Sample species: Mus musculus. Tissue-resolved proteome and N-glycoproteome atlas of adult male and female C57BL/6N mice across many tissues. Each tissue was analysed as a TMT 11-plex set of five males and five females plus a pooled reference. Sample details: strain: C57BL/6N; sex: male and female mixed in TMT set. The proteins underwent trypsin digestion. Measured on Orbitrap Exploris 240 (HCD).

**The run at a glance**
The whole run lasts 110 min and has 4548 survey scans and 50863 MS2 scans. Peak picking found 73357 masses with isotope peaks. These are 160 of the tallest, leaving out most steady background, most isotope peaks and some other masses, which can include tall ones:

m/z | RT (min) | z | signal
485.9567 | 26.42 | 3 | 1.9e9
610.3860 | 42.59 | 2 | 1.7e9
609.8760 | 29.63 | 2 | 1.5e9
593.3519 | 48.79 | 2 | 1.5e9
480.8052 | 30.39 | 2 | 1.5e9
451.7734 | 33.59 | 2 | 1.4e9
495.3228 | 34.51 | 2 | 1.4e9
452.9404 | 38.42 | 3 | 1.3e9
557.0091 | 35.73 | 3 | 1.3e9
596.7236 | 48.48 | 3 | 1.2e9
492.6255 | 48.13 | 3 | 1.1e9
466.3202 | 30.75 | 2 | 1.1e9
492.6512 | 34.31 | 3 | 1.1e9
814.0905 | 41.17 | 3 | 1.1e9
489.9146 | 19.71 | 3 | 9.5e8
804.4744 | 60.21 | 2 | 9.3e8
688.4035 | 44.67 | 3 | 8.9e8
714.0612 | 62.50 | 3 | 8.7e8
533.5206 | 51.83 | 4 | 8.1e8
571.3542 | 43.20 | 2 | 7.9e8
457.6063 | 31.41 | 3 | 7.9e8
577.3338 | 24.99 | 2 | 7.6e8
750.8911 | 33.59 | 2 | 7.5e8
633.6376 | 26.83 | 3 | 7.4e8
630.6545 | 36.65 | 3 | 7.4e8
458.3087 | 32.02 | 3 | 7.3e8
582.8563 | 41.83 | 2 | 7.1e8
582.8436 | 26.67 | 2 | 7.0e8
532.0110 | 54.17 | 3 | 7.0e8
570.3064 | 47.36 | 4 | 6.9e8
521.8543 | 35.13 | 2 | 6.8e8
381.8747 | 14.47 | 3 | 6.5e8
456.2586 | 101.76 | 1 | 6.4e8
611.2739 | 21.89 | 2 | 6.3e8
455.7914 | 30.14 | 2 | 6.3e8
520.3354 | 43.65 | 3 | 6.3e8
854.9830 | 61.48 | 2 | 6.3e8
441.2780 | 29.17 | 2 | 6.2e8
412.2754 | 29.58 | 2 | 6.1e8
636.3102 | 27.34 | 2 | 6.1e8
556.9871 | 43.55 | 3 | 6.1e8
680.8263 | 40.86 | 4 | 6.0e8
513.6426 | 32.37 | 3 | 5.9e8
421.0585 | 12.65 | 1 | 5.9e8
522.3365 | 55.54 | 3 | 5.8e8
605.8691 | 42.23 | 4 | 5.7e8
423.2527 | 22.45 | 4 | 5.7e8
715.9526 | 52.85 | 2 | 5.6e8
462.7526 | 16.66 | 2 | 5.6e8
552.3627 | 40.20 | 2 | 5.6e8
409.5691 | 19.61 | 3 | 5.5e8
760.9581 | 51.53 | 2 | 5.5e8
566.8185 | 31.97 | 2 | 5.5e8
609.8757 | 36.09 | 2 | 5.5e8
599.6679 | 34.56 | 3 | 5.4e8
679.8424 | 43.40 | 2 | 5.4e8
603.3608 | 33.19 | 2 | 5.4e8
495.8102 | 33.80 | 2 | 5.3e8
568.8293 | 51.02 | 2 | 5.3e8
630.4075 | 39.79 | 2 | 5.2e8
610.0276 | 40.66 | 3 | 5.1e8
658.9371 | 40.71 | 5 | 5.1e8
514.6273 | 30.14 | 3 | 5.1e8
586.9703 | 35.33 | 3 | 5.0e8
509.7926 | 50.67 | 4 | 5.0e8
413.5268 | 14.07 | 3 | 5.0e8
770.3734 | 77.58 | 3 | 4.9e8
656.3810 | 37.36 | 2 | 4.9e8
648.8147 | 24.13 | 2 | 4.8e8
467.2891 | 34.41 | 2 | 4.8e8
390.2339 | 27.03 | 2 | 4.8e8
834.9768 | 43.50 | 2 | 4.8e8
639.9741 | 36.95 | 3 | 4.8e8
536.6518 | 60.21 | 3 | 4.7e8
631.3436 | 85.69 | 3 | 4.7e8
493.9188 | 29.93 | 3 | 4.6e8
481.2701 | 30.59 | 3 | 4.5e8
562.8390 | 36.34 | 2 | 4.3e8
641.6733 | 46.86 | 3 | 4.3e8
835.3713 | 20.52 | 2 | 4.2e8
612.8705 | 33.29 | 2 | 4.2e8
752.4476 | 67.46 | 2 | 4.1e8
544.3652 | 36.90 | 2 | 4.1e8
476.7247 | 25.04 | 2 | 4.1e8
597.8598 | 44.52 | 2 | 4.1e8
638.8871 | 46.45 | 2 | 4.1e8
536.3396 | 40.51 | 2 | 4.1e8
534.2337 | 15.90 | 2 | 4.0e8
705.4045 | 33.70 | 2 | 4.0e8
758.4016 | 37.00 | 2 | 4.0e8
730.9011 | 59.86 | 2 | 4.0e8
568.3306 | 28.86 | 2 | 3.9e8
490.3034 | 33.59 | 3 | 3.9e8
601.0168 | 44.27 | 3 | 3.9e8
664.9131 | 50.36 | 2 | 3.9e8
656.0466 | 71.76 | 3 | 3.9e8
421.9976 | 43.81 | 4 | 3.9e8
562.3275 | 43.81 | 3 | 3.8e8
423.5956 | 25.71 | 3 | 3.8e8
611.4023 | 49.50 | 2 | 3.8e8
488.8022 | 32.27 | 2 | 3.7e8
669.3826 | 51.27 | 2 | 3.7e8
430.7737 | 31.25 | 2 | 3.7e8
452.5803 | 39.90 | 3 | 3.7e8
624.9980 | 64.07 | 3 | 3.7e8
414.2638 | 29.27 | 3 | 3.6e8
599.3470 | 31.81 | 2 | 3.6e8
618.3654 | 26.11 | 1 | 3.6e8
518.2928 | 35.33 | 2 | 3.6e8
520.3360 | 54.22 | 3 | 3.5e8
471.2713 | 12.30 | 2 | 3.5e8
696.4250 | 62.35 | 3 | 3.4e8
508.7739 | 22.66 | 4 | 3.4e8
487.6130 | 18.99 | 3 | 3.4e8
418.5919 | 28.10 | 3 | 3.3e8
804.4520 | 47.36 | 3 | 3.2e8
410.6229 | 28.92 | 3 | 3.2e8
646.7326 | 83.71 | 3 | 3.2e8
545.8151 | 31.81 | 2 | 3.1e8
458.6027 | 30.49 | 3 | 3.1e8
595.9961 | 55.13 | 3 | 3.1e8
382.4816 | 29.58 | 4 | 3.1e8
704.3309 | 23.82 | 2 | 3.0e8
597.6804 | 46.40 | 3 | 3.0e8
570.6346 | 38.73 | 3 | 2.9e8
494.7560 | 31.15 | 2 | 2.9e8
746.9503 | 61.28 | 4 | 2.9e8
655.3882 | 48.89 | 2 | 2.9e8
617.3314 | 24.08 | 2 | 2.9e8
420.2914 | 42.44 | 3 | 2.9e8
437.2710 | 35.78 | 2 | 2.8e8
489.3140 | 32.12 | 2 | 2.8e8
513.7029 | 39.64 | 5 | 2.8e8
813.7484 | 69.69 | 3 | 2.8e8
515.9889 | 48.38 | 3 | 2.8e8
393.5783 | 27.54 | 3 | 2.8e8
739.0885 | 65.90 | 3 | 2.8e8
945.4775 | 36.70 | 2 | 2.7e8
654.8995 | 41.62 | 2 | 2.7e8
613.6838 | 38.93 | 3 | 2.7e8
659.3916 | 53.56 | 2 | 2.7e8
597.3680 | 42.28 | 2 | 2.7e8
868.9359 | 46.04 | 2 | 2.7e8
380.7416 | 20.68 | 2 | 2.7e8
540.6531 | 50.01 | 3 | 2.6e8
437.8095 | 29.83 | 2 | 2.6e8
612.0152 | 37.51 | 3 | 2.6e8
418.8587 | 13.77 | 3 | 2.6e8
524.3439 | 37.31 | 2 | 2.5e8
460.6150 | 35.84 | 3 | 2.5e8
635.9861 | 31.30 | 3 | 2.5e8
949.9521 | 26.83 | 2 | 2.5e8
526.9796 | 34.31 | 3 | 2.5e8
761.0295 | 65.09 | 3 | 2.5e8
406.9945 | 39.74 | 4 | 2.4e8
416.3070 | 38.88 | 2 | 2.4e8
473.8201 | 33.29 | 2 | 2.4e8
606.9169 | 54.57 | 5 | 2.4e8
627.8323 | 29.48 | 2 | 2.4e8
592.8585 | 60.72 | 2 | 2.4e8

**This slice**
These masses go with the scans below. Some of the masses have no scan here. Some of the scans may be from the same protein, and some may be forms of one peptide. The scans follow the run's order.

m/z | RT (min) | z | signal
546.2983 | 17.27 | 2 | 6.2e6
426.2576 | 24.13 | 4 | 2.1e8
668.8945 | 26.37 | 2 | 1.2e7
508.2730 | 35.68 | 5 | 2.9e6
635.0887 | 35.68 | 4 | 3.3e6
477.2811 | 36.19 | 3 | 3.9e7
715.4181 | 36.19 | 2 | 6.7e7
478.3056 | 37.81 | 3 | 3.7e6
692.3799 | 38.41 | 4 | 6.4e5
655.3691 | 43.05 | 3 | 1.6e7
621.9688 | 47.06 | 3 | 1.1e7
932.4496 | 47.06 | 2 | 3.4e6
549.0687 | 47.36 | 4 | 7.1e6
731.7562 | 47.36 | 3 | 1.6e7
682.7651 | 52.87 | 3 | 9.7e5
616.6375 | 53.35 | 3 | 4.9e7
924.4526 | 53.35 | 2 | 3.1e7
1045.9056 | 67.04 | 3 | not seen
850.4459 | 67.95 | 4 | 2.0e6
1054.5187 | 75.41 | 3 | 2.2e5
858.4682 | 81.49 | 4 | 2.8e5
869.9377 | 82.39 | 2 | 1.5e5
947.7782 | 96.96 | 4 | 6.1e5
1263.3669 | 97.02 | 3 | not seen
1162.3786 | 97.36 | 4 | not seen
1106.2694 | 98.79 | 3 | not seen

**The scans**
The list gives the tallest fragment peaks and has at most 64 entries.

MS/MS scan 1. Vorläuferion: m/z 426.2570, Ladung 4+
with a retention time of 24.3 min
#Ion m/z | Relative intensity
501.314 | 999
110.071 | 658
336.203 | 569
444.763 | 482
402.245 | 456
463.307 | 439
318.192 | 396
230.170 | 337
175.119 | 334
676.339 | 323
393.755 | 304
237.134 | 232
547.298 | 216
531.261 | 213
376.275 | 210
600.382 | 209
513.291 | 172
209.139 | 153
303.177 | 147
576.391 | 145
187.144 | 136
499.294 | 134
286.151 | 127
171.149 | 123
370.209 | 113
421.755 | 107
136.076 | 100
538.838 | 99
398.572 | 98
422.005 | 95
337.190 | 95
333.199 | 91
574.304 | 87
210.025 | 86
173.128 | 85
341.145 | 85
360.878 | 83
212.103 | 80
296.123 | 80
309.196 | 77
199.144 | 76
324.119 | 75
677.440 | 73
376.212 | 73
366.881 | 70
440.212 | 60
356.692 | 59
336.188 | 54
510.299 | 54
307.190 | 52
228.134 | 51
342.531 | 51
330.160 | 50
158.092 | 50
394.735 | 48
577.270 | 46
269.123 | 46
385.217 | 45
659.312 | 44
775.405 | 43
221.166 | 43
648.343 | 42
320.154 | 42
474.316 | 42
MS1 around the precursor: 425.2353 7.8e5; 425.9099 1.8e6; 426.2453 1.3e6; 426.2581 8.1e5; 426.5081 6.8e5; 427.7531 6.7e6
Rank 1: (tmt)-EGDK(tmt)HTLSK(tmt) - 99%
Source protein: Protein S100-A6 (S100a6, P14069)
Fragment annotation:
376.275,y1
463.307,y2
576.391,y3
677.440,y4
531.261,b3
444.763,b4++
513.291,b5++
342.531,b5+++
376.212,b6+++
421.755,p-H2O++++
422.005,p-NH3++++
110.071,Imm-H
230.170,tag ion

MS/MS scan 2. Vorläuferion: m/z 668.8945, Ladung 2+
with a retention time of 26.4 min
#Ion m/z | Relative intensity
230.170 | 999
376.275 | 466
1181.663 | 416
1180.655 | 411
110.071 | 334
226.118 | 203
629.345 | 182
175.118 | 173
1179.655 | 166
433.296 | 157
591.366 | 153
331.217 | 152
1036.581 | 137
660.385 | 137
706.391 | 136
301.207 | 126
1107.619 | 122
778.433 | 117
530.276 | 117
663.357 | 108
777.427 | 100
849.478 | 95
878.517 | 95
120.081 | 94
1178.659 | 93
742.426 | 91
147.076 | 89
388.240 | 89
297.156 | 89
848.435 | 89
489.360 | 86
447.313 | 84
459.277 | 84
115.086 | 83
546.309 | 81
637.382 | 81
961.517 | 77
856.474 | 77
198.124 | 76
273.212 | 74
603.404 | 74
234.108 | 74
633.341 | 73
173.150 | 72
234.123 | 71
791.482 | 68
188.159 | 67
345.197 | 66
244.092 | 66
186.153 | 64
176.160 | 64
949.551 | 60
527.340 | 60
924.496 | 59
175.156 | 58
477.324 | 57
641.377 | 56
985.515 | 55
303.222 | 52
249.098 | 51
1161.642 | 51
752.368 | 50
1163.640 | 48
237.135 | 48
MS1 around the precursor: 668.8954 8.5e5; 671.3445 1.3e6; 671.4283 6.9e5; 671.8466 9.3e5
Rank 1: unidentified

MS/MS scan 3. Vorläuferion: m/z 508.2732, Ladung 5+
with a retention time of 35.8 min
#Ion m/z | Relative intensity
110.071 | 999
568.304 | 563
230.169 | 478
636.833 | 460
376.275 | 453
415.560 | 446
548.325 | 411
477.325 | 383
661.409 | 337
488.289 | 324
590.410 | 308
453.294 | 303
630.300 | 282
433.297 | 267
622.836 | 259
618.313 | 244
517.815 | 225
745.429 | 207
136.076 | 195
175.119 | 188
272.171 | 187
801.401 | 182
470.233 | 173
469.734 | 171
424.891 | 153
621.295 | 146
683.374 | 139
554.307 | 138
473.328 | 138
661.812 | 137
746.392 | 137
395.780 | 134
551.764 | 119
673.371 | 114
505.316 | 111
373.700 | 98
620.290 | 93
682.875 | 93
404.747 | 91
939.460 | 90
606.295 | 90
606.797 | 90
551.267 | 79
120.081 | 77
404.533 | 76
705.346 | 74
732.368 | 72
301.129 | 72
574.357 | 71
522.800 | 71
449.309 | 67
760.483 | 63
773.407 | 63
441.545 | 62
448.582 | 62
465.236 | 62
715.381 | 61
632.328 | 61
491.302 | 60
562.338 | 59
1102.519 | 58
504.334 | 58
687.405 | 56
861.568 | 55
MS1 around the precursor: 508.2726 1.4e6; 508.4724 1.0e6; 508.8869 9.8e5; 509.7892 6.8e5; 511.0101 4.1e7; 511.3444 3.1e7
Rank 1: RGQTC(cam)VVHYTGMLEDGK(tmt)K(tmt) - 98%
Source protein: Peptidyl-prolyl cis-trans isomerase FKBP1A (Fkbp1a, P26883)
Fragment annotation:
376.275,y1
395.780,y3++
453.294,y4++
517.815,y5++
574.357,y6++
801.401,b7
469.734,b8++
551.267,b9++
630.300,b11++
621.295,b11-H2O++
773.407,a7
110.071,Imm-H
136.076,Imm-Y
230.169,tag ion
470.233,b8++ iso1

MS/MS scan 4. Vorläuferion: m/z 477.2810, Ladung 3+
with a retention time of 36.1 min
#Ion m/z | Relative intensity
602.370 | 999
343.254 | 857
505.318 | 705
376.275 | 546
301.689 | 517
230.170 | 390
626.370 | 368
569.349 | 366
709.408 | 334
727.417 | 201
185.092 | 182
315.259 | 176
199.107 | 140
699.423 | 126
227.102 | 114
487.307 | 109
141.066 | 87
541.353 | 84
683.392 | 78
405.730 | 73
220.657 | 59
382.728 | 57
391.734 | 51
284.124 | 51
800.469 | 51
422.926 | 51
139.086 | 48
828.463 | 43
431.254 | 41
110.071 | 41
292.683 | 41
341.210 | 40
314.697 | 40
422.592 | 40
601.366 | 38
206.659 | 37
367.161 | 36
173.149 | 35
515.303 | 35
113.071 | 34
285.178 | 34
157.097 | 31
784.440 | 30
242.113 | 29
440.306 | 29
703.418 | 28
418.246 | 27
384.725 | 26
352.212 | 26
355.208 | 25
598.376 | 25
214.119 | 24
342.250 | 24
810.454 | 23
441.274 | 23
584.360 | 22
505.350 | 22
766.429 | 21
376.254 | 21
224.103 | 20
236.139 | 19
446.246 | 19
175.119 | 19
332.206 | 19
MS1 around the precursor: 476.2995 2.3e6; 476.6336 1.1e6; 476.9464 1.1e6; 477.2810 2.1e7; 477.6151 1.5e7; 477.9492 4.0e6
Rank 1: (tmt)-LPEGTTPEK(tmt) - 99%
Source protein: Serotransferrin (Tf, Q921I1)
Fragment annotation:
376.275,y1
505.318,y2
602.370,y3
301.689,y3++
703.418,y4
352.212,y4++
343.254,b1
440.306,b2
569.349,b3
626.370,b4
727.417,b5
828.463,b6
487.307,y2-H2O
584.360,y3-H2O
292.683,y3-H2O++
709.408,b5-H2O
810.454,b6-H2O
315.259,a1
541.353,a3
598.376,a4
699.423,a5
800.469,a6
199.107,TP internal
227.102,PE internal
284.124,PEG internal
230.170,tag ion

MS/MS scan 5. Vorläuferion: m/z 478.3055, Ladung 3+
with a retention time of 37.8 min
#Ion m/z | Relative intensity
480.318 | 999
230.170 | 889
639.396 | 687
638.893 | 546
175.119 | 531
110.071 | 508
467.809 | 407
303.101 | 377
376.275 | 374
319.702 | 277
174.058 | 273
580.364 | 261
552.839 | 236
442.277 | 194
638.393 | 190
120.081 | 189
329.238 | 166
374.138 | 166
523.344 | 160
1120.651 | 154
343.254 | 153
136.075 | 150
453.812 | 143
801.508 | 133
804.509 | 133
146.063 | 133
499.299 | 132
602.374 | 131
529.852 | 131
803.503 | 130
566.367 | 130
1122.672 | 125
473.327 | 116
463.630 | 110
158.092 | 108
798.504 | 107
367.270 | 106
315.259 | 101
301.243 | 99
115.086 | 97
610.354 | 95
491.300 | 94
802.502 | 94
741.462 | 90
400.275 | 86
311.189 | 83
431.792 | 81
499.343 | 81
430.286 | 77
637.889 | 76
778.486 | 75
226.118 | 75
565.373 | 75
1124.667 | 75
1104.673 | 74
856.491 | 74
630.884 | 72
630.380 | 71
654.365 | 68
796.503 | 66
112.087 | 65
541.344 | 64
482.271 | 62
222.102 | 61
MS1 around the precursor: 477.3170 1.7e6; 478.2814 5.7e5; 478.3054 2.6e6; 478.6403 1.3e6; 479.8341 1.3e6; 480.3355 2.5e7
Rank 1: (tmt)-VTFK(tmt)PQVR - 99%
Source protein: Caveolae-associated protein 4 (Cavin4, A2AMM0)
Fragment annotation:
175.119,y1
499.299,y4
1104.673,y7
552.839,y7++
329.238,b1
430.286,b2
467.809,b4++
580.364,b6++
158.092,y1-NH3
482.271,y4-NH3
301.243,a1
112.087,Imm-R-NH3
120.081,Imm-F
230.170,tag ion

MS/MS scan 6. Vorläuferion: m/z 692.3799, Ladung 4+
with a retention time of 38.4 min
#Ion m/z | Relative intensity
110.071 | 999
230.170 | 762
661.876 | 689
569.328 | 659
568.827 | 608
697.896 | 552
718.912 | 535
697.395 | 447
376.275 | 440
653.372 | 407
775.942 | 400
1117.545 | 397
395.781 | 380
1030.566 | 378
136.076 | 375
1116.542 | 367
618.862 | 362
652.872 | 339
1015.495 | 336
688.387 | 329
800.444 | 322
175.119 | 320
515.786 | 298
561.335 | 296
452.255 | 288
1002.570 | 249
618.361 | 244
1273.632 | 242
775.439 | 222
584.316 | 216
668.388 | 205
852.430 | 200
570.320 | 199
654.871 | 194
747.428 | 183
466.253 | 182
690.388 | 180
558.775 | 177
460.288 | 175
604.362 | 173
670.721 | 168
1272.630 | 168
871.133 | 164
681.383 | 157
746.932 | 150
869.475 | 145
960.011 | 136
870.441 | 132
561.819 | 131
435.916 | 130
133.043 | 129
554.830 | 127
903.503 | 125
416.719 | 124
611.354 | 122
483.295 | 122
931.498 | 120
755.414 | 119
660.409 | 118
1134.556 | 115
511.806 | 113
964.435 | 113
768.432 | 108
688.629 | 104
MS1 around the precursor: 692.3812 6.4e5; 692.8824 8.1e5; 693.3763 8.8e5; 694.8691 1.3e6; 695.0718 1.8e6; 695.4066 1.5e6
Against scan 3, this peptide measures about 229.16 Da heavier. The peaks in common include that scan's y1 and y3++. Shifted by that mass, divided by the ion's charge: scan 3's b7 to 1030.566, b8++ to 584.316.
Rank 1: (tmt)-RGQTC(cam)VVHYTGMLEDGK(tmt)K(tmt) - 90%
Source protein: Peptidyl-prolyl cis-trans isomerase FKBP1A (Fkbp1a, P26883)
Fragment annotation:
376.275,y1
395.781,y3++
668.388,y8++
718.912,y9++
800.444,y10++
416.719,b5++
931.498,b6
466.253,b6++
1030.566,b7
515.786,b7++
584.316,b8++
903.503,a6
1002.570,a7
110.071,Imm-H
133.043,Imm-C(cam)
136.076,Imm-Y
230.170,tag ion

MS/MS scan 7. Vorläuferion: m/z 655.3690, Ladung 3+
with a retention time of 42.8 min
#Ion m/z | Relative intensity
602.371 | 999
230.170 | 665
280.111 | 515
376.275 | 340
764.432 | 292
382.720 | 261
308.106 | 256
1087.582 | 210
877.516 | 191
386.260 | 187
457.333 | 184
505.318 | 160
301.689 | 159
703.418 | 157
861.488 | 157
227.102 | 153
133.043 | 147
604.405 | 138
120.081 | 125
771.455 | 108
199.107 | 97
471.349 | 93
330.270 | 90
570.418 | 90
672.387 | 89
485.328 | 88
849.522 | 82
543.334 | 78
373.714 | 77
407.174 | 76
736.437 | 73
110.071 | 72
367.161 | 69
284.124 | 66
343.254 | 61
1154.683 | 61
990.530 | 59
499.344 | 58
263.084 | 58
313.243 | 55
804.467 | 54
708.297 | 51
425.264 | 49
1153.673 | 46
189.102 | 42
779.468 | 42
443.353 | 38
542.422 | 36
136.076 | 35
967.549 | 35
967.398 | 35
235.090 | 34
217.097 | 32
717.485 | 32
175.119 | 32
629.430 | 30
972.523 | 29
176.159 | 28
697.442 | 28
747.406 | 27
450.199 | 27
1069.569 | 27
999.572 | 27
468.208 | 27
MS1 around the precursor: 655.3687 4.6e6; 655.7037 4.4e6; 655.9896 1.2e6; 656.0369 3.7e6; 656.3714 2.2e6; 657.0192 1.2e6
Relative to scan 4, the neutral mass is about 534.26 Da heavier. Recurring here: scan 4's y1, y2, y3, y3++ and y4. Moved by the same mass: scan 4's b1 to 877.516 (b5 here).
Rank 1: C(cam)FVK(tmt)LPEGTTPEK(tmt) - 99%
Source protein: Serotransferrin (Tf, Q921I1)
Fragment annotation:
376.275,y1
505.318,y2
602.371,y3
301.689,y3++
703.418,y4
804.467,y5
861.488,y6
990.530,y7
1087.582,y8
779.468,y10++
308.106,b2
407.174,b3
764.432,b4
382.720,b4++
877.516,b5
972.523,y7-H2O
1069.569,y8-H2O
747.406,b4-NH3
373.714,b4-H2O++
133.043,a1
280.111,a2
736.437,a4
849.522,a5
199.107,TP internal
227.102,PE internal
284.124,PEG internal
443.353,K(tmt)L-CO internal
457.333,VK(tmt) internal
471.349,K(tmt)L internal
570.418,VK(tmt)L internal
604.405,FVK(tmt) internal
697.442,K(tmt)LPE internal
717.485,FVK(tmt)L internal
120.081,Imm-F
230.170,tag ion

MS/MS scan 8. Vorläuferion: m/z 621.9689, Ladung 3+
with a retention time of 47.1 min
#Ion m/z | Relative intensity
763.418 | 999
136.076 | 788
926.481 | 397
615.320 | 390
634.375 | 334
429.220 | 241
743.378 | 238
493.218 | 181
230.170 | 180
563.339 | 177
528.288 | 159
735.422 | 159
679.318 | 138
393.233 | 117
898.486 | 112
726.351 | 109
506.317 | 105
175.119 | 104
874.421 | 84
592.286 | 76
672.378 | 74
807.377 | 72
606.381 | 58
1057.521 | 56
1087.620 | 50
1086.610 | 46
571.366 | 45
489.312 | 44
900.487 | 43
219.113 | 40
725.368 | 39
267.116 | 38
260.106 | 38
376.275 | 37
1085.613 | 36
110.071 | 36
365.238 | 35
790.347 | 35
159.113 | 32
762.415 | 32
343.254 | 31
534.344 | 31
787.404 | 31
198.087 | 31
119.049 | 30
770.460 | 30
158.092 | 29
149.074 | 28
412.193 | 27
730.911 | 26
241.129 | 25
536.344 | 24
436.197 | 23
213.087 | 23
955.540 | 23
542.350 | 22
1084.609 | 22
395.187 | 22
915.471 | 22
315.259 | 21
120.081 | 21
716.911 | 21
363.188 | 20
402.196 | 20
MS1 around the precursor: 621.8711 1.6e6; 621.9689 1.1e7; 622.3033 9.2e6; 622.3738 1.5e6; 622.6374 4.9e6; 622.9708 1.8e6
Rank 1: (tmt)-YLGAEYMQSVGNM(ox)R - 99%
Source protein: Serotransferrin (Tf, Q921I1)
Fragment annotation:
175.119,y1
436.197,y3
493.218,y4
592.286,y5
679.318,y6
807.377,y7
393.233,b1
506.317,b2
563.339,b3
634.375,b4
763.418,b5
926.481,b6
1057.521,b7
158.092,y1-NH3
429.220,y4-CH4SO
528.288,y5-CH4SO
615.320,y6-CH4SO
743.378,y7-CH4SO
790.347,y7-NH3
395.187,y7-H2O++
874.421,y8-CH4SO
365.238,a1
606.381,a4
735.422,a5
898.486,a6
260.106,MQ internal
136.076,Imm-Y
230.170,tag ion

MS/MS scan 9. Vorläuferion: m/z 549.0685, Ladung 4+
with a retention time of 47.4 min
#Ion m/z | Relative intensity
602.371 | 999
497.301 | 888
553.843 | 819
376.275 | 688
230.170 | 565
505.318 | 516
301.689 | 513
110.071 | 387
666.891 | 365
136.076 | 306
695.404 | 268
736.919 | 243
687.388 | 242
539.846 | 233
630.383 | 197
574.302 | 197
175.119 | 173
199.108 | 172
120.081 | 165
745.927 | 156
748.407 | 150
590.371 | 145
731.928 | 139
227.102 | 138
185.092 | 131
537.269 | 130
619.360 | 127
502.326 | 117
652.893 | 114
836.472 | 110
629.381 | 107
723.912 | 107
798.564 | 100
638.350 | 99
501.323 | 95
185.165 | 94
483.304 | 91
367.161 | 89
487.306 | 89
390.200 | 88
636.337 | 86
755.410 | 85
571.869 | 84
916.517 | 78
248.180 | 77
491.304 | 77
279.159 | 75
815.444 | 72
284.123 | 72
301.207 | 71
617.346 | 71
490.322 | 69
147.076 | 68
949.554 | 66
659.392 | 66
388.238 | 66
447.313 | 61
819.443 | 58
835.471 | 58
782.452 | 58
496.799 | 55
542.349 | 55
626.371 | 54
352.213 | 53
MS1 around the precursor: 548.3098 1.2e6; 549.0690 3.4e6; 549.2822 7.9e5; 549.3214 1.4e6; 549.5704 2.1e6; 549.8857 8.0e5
Compared with scan 7, this peptide measures about 229.16 Da heavier. The peaks in common include scan 7's y1, y2, y3 and y3++. Shifted by that mass, divided by the ion's charge: scan 7's b2 to 537.269, b3 to 636.337, b4++ to 497.301.
Rank 1: (tmt)-C(cam)FVK(tmt)LPEGTTPEK(tmt) - 99%
Source protein: Serotransferrin (Tf, Q921I1)
Fragment annotation:
376.275,y1
505.318,y2
602.371,y3
301.689,y3++
352.213,y4++
390.200,b1
537.269,b2
636.337,b3
497.301,b4++
553.843,b5++
666.891,b7++
695.404,b8++
745.927,b9++
487.306,y2-H2O
736.919,b9-H2O++
199.108,TP internal
227.102,PE internal
284.123,PEG internal
120.081,Imm-F
230.170,tag ion

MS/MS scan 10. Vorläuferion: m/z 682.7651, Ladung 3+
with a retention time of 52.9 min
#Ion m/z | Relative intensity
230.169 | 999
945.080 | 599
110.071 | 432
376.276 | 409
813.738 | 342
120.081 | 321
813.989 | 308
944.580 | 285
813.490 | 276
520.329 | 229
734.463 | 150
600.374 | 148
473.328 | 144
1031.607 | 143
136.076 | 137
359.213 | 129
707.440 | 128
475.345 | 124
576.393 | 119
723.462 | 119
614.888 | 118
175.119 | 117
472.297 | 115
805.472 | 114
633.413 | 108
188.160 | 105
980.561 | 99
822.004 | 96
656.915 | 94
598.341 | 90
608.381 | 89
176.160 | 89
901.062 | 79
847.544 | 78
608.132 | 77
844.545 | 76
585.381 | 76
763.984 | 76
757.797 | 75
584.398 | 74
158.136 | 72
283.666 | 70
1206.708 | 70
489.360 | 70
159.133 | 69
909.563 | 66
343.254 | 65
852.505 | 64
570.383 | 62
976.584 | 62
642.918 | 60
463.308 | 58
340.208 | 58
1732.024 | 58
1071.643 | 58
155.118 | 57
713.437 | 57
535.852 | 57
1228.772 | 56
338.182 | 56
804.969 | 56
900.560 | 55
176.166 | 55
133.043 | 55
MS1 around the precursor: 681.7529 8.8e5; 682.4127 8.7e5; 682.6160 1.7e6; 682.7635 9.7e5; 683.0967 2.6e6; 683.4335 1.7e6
Rank 1: (tmt)-ELIQK(tmt)ELTIGSK(tmt) - 99%
Source protein: Protein S100-A6 (S100a6, P14069)
Fragment annotation:
376.276,y1
463.308,y2
520.329,y3
633.413,y4
734.463,y5
847.544,y6
976.584,y7
844.545,y11++
359.213,b1
472.297,b2
585.381,b3
713.437,b4
535.852,b5++
600.374,b6++
656.915,b7++
707.440,b8++
763.984,b9++
230.169,tag ion

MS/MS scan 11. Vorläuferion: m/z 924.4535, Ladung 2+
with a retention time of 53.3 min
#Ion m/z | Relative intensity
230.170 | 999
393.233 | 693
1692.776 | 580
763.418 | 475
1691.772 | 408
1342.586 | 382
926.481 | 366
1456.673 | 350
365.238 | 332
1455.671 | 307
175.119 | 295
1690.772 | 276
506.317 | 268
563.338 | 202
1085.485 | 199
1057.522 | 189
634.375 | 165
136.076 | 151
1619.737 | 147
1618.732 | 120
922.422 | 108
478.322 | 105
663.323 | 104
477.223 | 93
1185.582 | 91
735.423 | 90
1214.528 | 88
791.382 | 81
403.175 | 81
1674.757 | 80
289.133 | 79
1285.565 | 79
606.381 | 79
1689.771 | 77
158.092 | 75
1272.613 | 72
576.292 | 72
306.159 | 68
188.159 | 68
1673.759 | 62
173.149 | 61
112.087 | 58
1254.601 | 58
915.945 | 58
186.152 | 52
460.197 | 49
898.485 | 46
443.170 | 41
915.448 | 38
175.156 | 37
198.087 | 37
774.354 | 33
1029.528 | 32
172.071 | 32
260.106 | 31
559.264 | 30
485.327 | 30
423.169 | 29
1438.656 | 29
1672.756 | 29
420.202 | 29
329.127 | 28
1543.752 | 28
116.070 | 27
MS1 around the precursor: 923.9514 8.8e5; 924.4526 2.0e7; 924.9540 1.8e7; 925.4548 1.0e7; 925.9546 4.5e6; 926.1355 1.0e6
Relative to scan 8, this peptide measures about 15.99 Da lighter. Recurring here: scan 8's b1, b2, b3, b4, b5, b6, b7 and y1. Moved by the same mass: scan 8's y3 to 420.202, y4 to 477.223, y5 to 576.292, y6 to 663.323, y7 to 791.382.
Rank 1: (tmt)-YLGAEYMQSVGNMR - 99%
Source protein: Serotransferrin (Tf, Q921I1)
Fragment annotation:
175.119,y1
306.159,y2
420.202,y3
477.223,y4
576.292,y5
663.323,y6
791.382,y7
922.422,y8
1085.485,y9
1214.528,y10
1285.565,y11
1342.586,y12
1455.671,y13
393.233,b1
506.317,b2
563.338,b3
634.375,b4
763.418,b5
926.481,b6
1057.522,b7
1185.582,b8
1272.613,b9
158.092,y1-NH3
289.133,y2-NH3
403.175,y3-NH3
460.197,y4-NH3
559.264,y5-NH3
774.354,y7-NH3
1438.656,y13-NH3
1254.601,b9-H2O
365.238,a1
478.322,a2
606.381,a4
735.423,a5
898.485,a6
1029.528,a7
915.448,p-H2O++
915.945,p-NH3++
172.071,GN internal
260.106,MQ internal
423.169,YMQ internal
112.087,Imm-R-NH3
136.076,Imm-Y
230.170,tag ion
1456.673,y13 iso1

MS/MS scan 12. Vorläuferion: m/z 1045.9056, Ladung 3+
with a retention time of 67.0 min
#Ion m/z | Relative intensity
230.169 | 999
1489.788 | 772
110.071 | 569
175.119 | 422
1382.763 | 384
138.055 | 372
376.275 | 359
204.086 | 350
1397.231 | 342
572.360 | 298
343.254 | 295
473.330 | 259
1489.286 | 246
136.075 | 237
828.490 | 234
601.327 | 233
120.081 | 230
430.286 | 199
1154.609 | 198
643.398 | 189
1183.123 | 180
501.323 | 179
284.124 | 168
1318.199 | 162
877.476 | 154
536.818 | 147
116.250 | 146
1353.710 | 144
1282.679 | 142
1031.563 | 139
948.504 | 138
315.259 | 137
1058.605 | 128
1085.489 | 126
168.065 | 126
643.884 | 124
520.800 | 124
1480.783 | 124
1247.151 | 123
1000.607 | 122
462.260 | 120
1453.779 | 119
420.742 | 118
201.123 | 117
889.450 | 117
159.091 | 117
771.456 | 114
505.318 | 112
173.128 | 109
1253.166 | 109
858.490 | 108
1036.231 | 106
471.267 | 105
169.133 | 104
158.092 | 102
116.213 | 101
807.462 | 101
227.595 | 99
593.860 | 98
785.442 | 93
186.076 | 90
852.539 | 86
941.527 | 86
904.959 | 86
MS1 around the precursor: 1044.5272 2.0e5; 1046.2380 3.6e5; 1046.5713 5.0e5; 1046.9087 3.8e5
Rank 1: (tmt)-LSAAAQSTVYAFSARPLTGGEPVSLGSLR - 90%
Source protein: Glutathione peroxidase 1 (Gpx1, P11352)
Fragment annotation:
175.119,y1
828.490,y8
1382.763,y14
1183.123,y23++
1247.151,y24++
1282.679,y25++
1318.199,y26++
1353.710,y27++
1397.231,y28++
343.254,b1
430.286,b2
501.323,b3
572.360,b4
643.398,b5
771.456,b6
858.490,b7
1058.605,b9
877.476,b15++
1154.609,b21++
158.092,y1-NH3
941.527,b8-H2O
315.259,a1
473.330,a3
173.128,TV-CO internal
201.123,TV internal
284.124,GEP internal
120.081,Imm-F
136.075,Imm-Y
230.169,tag ion

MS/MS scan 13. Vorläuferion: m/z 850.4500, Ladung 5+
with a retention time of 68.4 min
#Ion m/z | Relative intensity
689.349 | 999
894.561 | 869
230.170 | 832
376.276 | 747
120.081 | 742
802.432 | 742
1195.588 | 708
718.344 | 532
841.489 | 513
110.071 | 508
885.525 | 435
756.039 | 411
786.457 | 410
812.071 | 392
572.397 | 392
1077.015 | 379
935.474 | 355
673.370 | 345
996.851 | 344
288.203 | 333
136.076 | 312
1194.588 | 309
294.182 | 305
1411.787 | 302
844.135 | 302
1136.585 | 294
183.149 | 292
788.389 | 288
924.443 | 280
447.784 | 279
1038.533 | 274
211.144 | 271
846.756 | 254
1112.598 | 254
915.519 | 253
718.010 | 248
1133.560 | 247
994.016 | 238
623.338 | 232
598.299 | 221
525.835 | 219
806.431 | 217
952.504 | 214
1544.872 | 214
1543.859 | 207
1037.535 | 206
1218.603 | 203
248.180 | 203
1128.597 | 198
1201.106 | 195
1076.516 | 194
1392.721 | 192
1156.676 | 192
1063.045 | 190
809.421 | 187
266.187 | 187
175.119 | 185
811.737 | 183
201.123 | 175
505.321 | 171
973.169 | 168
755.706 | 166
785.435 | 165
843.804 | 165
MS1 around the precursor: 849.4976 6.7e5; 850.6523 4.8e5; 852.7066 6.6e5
Rank 1: (tmt)-GMGVDIISGSLALGPIHEFHSDEFSETEK(tmt)EVTK(tmt) selected as M+1 - 90%
Source protein: Caveolae-associated protein 4 (Cavin4, A2AMM0)
Fragment annotation:
376.276,y1
994.016,y13++
935.474,y20+++
973.169,y21+++
996.851,y22+++
689.349,b5
802.432,b6
915.519,b7
1128.597,b10-H2O
110.071,Imm-H
120.081,Imm-F
230.170,tag ion

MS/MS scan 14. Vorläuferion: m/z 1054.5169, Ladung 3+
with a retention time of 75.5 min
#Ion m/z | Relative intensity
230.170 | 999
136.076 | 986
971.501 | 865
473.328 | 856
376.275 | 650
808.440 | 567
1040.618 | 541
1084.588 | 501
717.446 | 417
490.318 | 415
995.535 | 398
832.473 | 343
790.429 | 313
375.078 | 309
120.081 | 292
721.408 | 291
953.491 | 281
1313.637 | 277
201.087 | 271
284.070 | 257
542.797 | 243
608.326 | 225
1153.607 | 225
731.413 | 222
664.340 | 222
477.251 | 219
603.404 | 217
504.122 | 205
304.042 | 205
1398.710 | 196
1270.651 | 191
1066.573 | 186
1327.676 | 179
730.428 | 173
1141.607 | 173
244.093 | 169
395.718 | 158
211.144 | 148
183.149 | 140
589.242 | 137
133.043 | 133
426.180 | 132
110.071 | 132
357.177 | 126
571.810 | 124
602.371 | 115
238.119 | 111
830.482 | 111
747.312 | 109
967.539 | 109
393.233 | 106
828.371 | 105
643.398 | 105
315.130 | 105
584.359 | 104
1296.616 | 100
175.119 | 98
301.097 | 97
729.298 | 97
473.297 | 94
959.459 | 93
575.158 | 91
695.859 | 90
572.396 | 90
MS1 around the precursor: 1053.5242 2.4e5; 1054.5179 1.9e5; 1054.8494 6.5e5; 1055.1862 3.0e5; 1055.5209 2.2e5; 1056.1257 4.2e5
Rank 1: (tmt)-YTNLSYIGEGAYGMVC(cam)SAYDNLNK(tmt) - 99%
Source protein: Mitogen-activated protein kinase 1 (Mapk1, P63085)
Fragment annotation:
376.275,y1
490.318,y2
603.404,y3
717.446,y4
832.473,y5
995.535,y6
1066.573,y7
1153.607,y8
1313.637,y9
393.233,b1
608.326,b3
721.408,b4
808.440,b5
971.501,b6
1084.588,b7
1141.607,b8
1270.651,b9
1327.676,b10
1398.710,b11
473.297,y2-NH3
1296.616,y9-NH3
790.429,b5-H2O
953.491,b6-H2O
244.093,GEG internal
315.130,GEGA internal
357.177,IGEG internal
133.043,Imm-C(cam)
136.076,Imm-Y
230.170,tag ion

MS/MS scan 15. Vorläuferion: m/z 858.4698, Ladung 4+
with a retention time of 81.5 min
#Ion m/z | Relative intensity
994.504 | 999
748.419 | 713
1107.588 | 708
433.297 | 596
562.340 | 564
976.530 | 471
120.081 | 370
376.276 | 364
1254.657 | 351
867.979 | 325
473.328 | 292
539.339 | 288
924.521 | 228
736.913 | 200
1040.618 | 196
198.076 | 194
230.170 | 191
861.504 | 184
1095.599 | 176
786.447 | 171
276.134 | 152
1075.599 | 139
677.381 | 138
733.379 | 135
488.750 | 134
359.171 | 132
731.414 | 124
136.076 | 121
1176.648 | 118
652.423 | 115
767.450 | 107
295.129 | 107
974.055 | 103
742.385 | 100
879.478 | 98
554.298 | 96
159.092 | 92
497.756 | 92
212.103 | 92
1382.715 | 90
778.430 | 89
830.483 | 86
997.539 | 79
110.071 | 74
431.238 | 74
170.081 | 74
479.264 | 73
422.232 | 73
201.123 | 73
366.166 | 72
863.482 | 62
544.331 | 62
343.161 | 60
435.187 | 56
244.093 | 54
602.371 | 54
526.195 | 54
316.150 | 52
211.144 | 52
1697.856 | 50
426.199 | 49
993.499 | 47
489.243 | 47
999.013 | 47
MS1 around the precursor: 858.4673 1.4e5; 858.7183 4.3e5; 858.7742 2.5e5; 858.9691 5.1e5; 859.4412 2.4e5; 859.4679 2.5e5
Rank 1: (tmt)-APTIEQMK(tmt)DVYIVQDLMETDLYK(tmt) - 98%
Source protein: Mitogen-activated protein kinase 1 (Mapk1, P63085)
Fragment annotation:
376.276,y1
539.339,y2
652.423,y3
767.450,y4
997.539,y6
736.913,b9++
786.447,b10++
867.979,b11++
924.521,b12++
974.055,b13++
1095.599,b15++
343.161,VQD internal
136.076,Imm-Y
230.170,tag ion

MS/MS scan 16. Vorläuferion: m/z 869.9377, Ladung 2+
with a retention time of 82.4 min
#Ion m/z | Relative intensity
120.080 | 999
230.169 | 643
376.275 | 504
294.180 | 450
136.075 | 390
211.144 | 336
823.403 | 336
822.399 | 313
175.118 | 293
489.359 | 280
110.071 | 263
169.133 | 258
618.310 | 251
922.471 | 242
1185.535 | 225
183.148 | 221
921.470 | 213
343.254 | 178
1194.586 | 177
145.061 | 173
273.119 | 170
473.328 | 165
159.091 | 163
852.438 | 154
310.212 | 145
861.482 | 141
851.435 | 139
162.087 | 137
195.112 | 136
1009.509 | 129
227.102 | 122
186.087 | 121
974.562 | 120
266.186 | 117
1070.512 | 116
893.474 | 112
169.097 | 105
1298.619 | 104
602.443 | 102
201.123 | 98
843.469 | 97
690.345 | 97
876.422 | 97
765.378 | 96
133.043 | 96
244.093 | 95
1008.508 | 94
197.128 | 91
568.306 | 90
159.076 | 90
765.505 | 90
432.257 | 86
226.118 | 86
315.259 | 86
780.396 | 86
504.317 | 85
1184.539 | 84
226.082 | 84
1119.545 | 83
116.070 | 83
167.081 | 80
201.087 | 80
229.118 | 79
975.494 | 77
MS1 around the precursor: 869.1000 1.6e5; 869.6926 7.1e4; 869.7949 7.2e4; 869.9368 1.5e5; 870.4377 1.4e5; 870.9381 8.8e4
Rank 1: no peptide assigned
Seems to contain ions of: (tmt)-LC(cam)DFGVSGQLIDSMANSFVGTR, 3+, precursor 868.43. Ions: y1 175.118, y4 432.257, b3 618.310, b4 765.378, y7 780.396, b5 822.399, y8 851.435, b6 921.470, b7 1008.508, y11 1184.539

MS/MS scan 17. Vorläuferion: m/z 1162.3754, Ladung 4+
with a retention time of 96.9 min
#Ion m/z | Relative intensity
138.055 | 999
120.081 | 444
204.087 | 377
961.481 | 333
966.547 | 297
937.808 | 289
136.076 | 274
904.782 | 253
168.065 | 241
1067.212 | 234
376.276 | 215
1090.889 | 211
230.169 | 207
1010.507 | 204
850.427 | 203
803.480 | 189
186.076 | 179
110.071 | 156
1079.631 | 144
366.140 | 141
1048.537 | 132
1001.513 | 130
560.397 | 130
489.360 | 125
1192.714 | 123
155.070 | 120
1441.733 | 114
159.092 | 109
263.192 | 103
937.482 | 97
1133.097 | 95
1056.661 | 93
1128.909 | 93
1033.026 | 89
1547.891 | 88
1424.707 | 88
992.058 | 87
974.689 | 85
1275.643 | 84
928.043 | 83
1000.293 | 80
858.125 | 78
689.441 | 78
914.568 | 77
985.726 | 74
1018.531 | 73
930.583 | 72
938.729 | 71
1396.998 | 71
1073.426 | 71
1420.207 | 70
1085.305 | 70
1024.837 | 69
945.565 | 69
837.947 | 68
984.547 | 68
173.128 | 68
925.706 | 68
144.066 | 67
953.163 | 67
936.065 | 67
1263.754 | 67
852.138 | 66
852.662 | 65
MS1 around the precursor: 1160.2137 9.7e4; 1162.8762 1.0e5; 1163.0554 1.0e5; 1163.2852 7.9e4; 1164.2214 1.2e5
Rank 1: (tmt)-LMDDLDRNK(tmt)DQEVNFQEYVAFLGALALIYNEALK(tmt) - 99%
Source protein: Protein S100-A6 (S100a6, P14069)
Fragment annotation:
376.276,y1
489.360,y2
560.397,y3
689.441,y4
803.480,y5
966.547,y6
1079.631,y7
1192.714,y8
1263.754,y9
837.947,b10++
850.427,b17+++
904.782,b18+++
937.808,b19+++
1441.733,b20++
961.481,b20+++
1010.507,b21+++
1067.212,b23+++
1090.889,b24+++
120.081,Imm-F
136.076,Imm-Y
230.169,tag ion

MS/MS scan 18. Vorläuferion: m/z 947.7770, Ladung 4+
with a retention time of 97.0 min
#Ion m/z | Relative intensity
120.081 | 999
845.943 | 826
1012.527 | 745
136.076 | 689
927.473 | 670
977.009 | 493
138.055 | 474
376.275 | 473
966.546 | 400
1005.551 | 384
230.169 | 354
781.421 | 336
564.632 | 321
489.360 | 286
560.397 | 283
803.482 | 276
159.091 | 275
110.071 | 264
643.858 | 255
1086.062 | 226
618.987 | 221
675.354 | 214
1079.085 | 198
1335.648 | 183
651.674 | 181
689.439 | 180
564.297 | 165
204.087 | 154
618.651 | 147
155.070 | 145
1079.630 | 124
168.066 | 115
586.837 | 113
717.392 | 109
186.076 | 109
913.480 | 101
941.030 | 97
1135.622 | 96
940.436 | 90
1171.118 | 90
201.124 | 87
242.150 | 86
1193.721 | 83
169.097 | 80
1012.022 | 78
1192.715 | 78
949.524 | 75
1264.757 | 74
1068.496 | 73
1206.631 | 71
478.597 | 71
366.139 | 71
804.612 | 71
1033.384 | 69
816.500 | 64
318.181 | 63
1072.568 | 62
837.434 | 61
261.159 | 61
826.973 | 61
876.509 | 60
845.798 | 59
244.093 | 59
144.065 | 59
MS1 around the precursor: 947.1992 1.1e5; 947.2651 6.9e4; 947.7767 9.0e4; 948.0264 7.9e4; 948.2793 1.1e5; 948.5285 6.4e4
Against scan 17, this peptide measures about 858.39 Da lighter. The peaks in common include scan 17's y1, y2, y3, y4, y5, y6, y7 and y8. Moved by the same mass, divided by the ion's charge: that scan's b20++ to 1012.527 (b13++ here).
Rank 1: (tmt)-NK(tmt)DQEVNFQEYVAFLGALALIYNEALK(tmt) - 99%
Source protein: Protein S100-A6 (S100a6, P14069)
Fragment annotation:
376.275,y1
489.360,y2
560.397,y3
689.439,y4
803.482,y5
966.546,y6
1079.630,y7
1192.715,y8
816.500,b3
586.837,b6++
643.858,b7++
717.392,b8++
781.421,b9++
845.943,b10++
927.473,b11++
977.009,b12++
1012.527,b13++
1086.062,b14++
1171.118,b16++
1206.631,b17++
949.524,y6-NH3
837.434,b10-NH3++
242.150,LGA internal
244.093,DQ internal
261.159,FL internal
318.181,VAF internal
120.081,Imm-F
136.076,Imm-Y
230.169,tag ion
1193.721,y8 iso1

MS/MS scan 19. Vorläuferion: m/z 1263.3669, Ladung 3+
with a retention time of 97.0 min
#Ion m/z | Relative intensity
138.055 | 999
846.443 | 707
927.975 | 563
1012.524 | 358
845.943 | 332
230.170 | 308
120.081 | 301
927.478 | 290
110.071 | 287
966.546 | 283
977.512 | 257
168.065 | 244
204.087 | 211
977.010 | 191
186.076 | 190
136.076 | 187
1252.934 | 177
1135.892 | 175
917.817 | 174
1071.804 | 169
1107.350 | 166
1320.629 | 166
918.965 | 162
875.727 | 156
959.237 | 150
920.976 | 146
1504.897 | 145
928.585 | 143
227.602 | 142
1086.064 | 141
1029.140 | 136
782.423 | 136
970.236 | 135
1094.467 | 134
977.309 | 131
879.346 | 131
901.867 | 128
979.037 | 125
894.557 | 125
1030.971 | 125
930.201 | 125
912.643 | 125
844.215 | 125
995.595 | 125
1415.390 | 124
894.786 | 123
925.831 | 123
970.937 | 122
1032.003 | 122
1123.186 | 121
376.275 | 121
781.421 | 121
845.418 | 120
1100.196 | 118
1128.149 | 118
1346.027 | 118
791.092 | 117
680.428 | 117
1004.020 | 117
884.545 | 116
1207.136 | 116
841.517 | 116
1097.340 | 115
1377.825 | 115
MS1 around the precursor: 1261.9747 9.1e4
The same neutral mass as scan 18, in a different charge state and at about the same time. Shared peaks include scan 18's b9++, b10++, b11++, b12++, b13++, b14++, y1 and y6.
Rank 1: (tmt)-NK(tmt)DQEVNFQEYVAFLGALALIYNEALK(tmt) - 90%
Source protein: Protein S100-A6 (S100a6, P14069)
Fragment annotation:
376.275,y1
966.546,y6
1504.897,y12
781.421,b9++
845.943,b10++
927.478,b11++
977.010,b12++
1012.524,b13++
1086.064,b14++
918.965,b11-NH3++
1004.020,b13-NH3++
120.081,Imm-F
136.076,Imm-Y
230.170,tag ion
927.975,b11++ iso1
977.512,b12++ iso1

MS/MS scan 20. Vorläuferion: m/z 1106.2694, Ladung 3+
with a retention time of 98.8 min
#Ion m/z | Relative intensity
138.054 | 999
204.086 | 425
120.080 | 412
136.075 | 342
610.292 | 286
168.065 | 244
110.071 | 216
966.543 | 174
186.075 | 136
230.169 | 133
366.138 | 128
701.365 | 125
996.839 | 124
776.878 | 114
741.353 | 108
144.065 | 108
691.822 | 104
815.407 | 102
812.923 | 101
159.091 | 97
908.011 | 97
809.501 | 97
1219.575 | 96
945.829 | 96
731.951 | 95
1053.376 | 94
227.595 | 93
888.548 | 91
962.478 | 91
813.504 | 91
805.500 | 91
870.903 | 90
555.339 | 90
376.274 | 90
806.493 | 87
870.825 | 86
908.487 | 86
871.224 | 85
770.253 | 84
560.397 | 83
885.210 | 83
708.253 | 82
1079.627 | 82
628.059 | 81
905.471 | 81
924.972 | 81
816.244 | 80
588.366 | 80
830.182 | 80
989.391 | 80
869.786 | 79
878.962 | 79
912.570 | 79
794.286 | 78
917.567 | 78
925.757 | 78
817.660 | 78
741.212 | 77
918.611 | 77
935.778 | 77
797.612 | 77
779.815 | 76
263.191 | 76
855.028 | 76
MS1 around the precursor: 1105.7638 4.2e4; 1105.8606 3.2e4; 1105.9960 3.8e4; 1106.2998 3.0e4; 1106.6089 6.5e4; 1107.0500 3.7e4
Relative to scan 18, this peptide measures about 471.29 Da lighter. Shared peaks include scan 18's y1, y3, y6 and y7.
Rank 1: (tmt)-DQEVNFQEYVAFLGALALIYNEALK(tmt) - 90%
Source protein: Protein S100-A6 (S100a6, P14069)
Fragment annotation:
376.274,y1
560.397,y3
966.543,y6
1079.627,y7
701.365,b4
815.407,b5
962.478,b6
1219.575,b8
120.080,Imm-F
136.075,Imm-Y
230.169,tag ion

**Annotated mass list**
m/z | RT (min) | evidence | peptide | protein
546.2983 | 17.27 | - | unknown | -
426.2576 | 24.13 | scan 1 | (tmt)-EGDK(tmt)HTLSK(tmt) | S100a6
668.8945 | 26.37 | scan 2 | unknown | -
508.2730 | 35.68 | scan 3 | RGQTC(cam)VVHYTGMLEDGK(tmt)K(tmt) | Fkbp1a
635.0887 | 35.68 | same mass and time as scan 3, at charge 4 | RGQTC(cam)VVHYTGMLEDGK(tmt)K(tmt) | Fkbp1a
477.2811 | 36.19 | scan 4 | (tmt)-LPEGTTPEK(tmt) | Tf
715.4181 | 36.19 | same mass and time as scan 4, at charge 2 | (tmt)-LPEGTTPEK(tmt) | Tf
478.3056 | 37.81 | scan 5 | (tmt)-VTFK(tmt)PQVR | Cavin4
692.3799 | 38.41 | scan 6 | (tmt)-RGQTC(cam)VVHYTGMLEDGK(tmt)K(tmt) | Fkbp1a
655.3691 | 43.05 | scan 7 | C(cam)FVK(tmt)LPEGTTPEK(tmt) | Tf
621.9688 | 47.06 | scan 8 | (tmt)-YLGAEYMQSVGNM(ox)R | Tf
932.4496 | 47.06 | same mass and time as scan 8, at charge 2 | (tmt)-YLGAEYMQSVGNM(ox)R | Tf
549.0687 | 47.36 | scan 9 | (tmt)-C(cam)FVK(tmt)LPEGTTPEK(tmt) | Tf
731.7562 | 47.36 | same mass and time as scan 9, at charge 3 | (tmt)-C(cam)FVK(tmt)LPEGTTPEK(tmt) | Tf
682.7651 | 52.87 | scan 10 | (tmt)-ELIQK(tmt)ELTIGSK(tmt) | S100a6
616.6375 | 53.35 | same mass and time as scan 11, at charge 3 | (tmt)-YLGAEYMQSVGNMR | Tf
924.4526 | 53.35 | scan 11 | (tmt)-YLGAEYMQSVGNMR | Tf
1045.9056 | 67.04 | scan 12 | (tmt)-LSAAAQSTVYAFSARPLTGGEPVSLGSLR | Gpx1
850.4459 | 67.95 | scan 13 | (tmt)-GMGVDIISGSLALGPIHEFHSDEFSETEK(tmt)EVTK(tmt) selected as M+1 | Cavin4
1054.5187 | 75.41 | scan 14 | (tmt)-YTNLSYIGEGAYGMVC(cam)SAYDNLNK(tmt) | Mapk1
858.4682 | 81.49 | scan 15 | (tmt)-APTIEQMK(tmt)DVYIVQDLMETDLYK(tmt) | Mapk1
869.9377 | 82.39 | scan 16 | unknown | -
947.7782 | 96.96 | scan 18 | (tmt)-NK(tmt)DQEVNFQEYVAFLGALALIYNEALK(tmt) | S100a6
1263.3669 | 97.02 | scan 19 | (tmt)-NK(tmt)DQEVNFQEYVAFLGALALIYNEALK(tmt) | S100a6
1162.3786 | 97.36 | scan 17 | (tmt)-LMDDLDRNK(tmt)DQEVNFQEYVAFLGALALIYNEALK(tmt) | S100a6
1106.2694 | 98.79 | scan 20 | (tmt)-DQEVNFQEYVAFLGALALIYNEALK(tmt) | S100a6

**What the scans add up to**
- Scans 1, 10, 17, 18, 19 and 20: 5 peptides of Protein S100-A6 (S100a6, P14069). These scans cover residues 23-31, 36-47 and 56-89 of its 89 residues.
- Scans 4, 7, 8, 9 and 11: 3 peptides of Serotransferrin (Tf, Q921I1). These scans cover residues 655-681 of its 697 residues.
- Scans 5 and 13: 2 peptides of Caveolae-associated protein 4 (Cavin4, A2AMM0). These scans cover residues 289-321 and 340-347 of its 362 residues.
- Scans 14 and 15: 2 peptides of Mitogen-activated protein kinase 1 (Mapk1, P63085). These scans cover residues 23-46 and 90-112 of its 358 residues.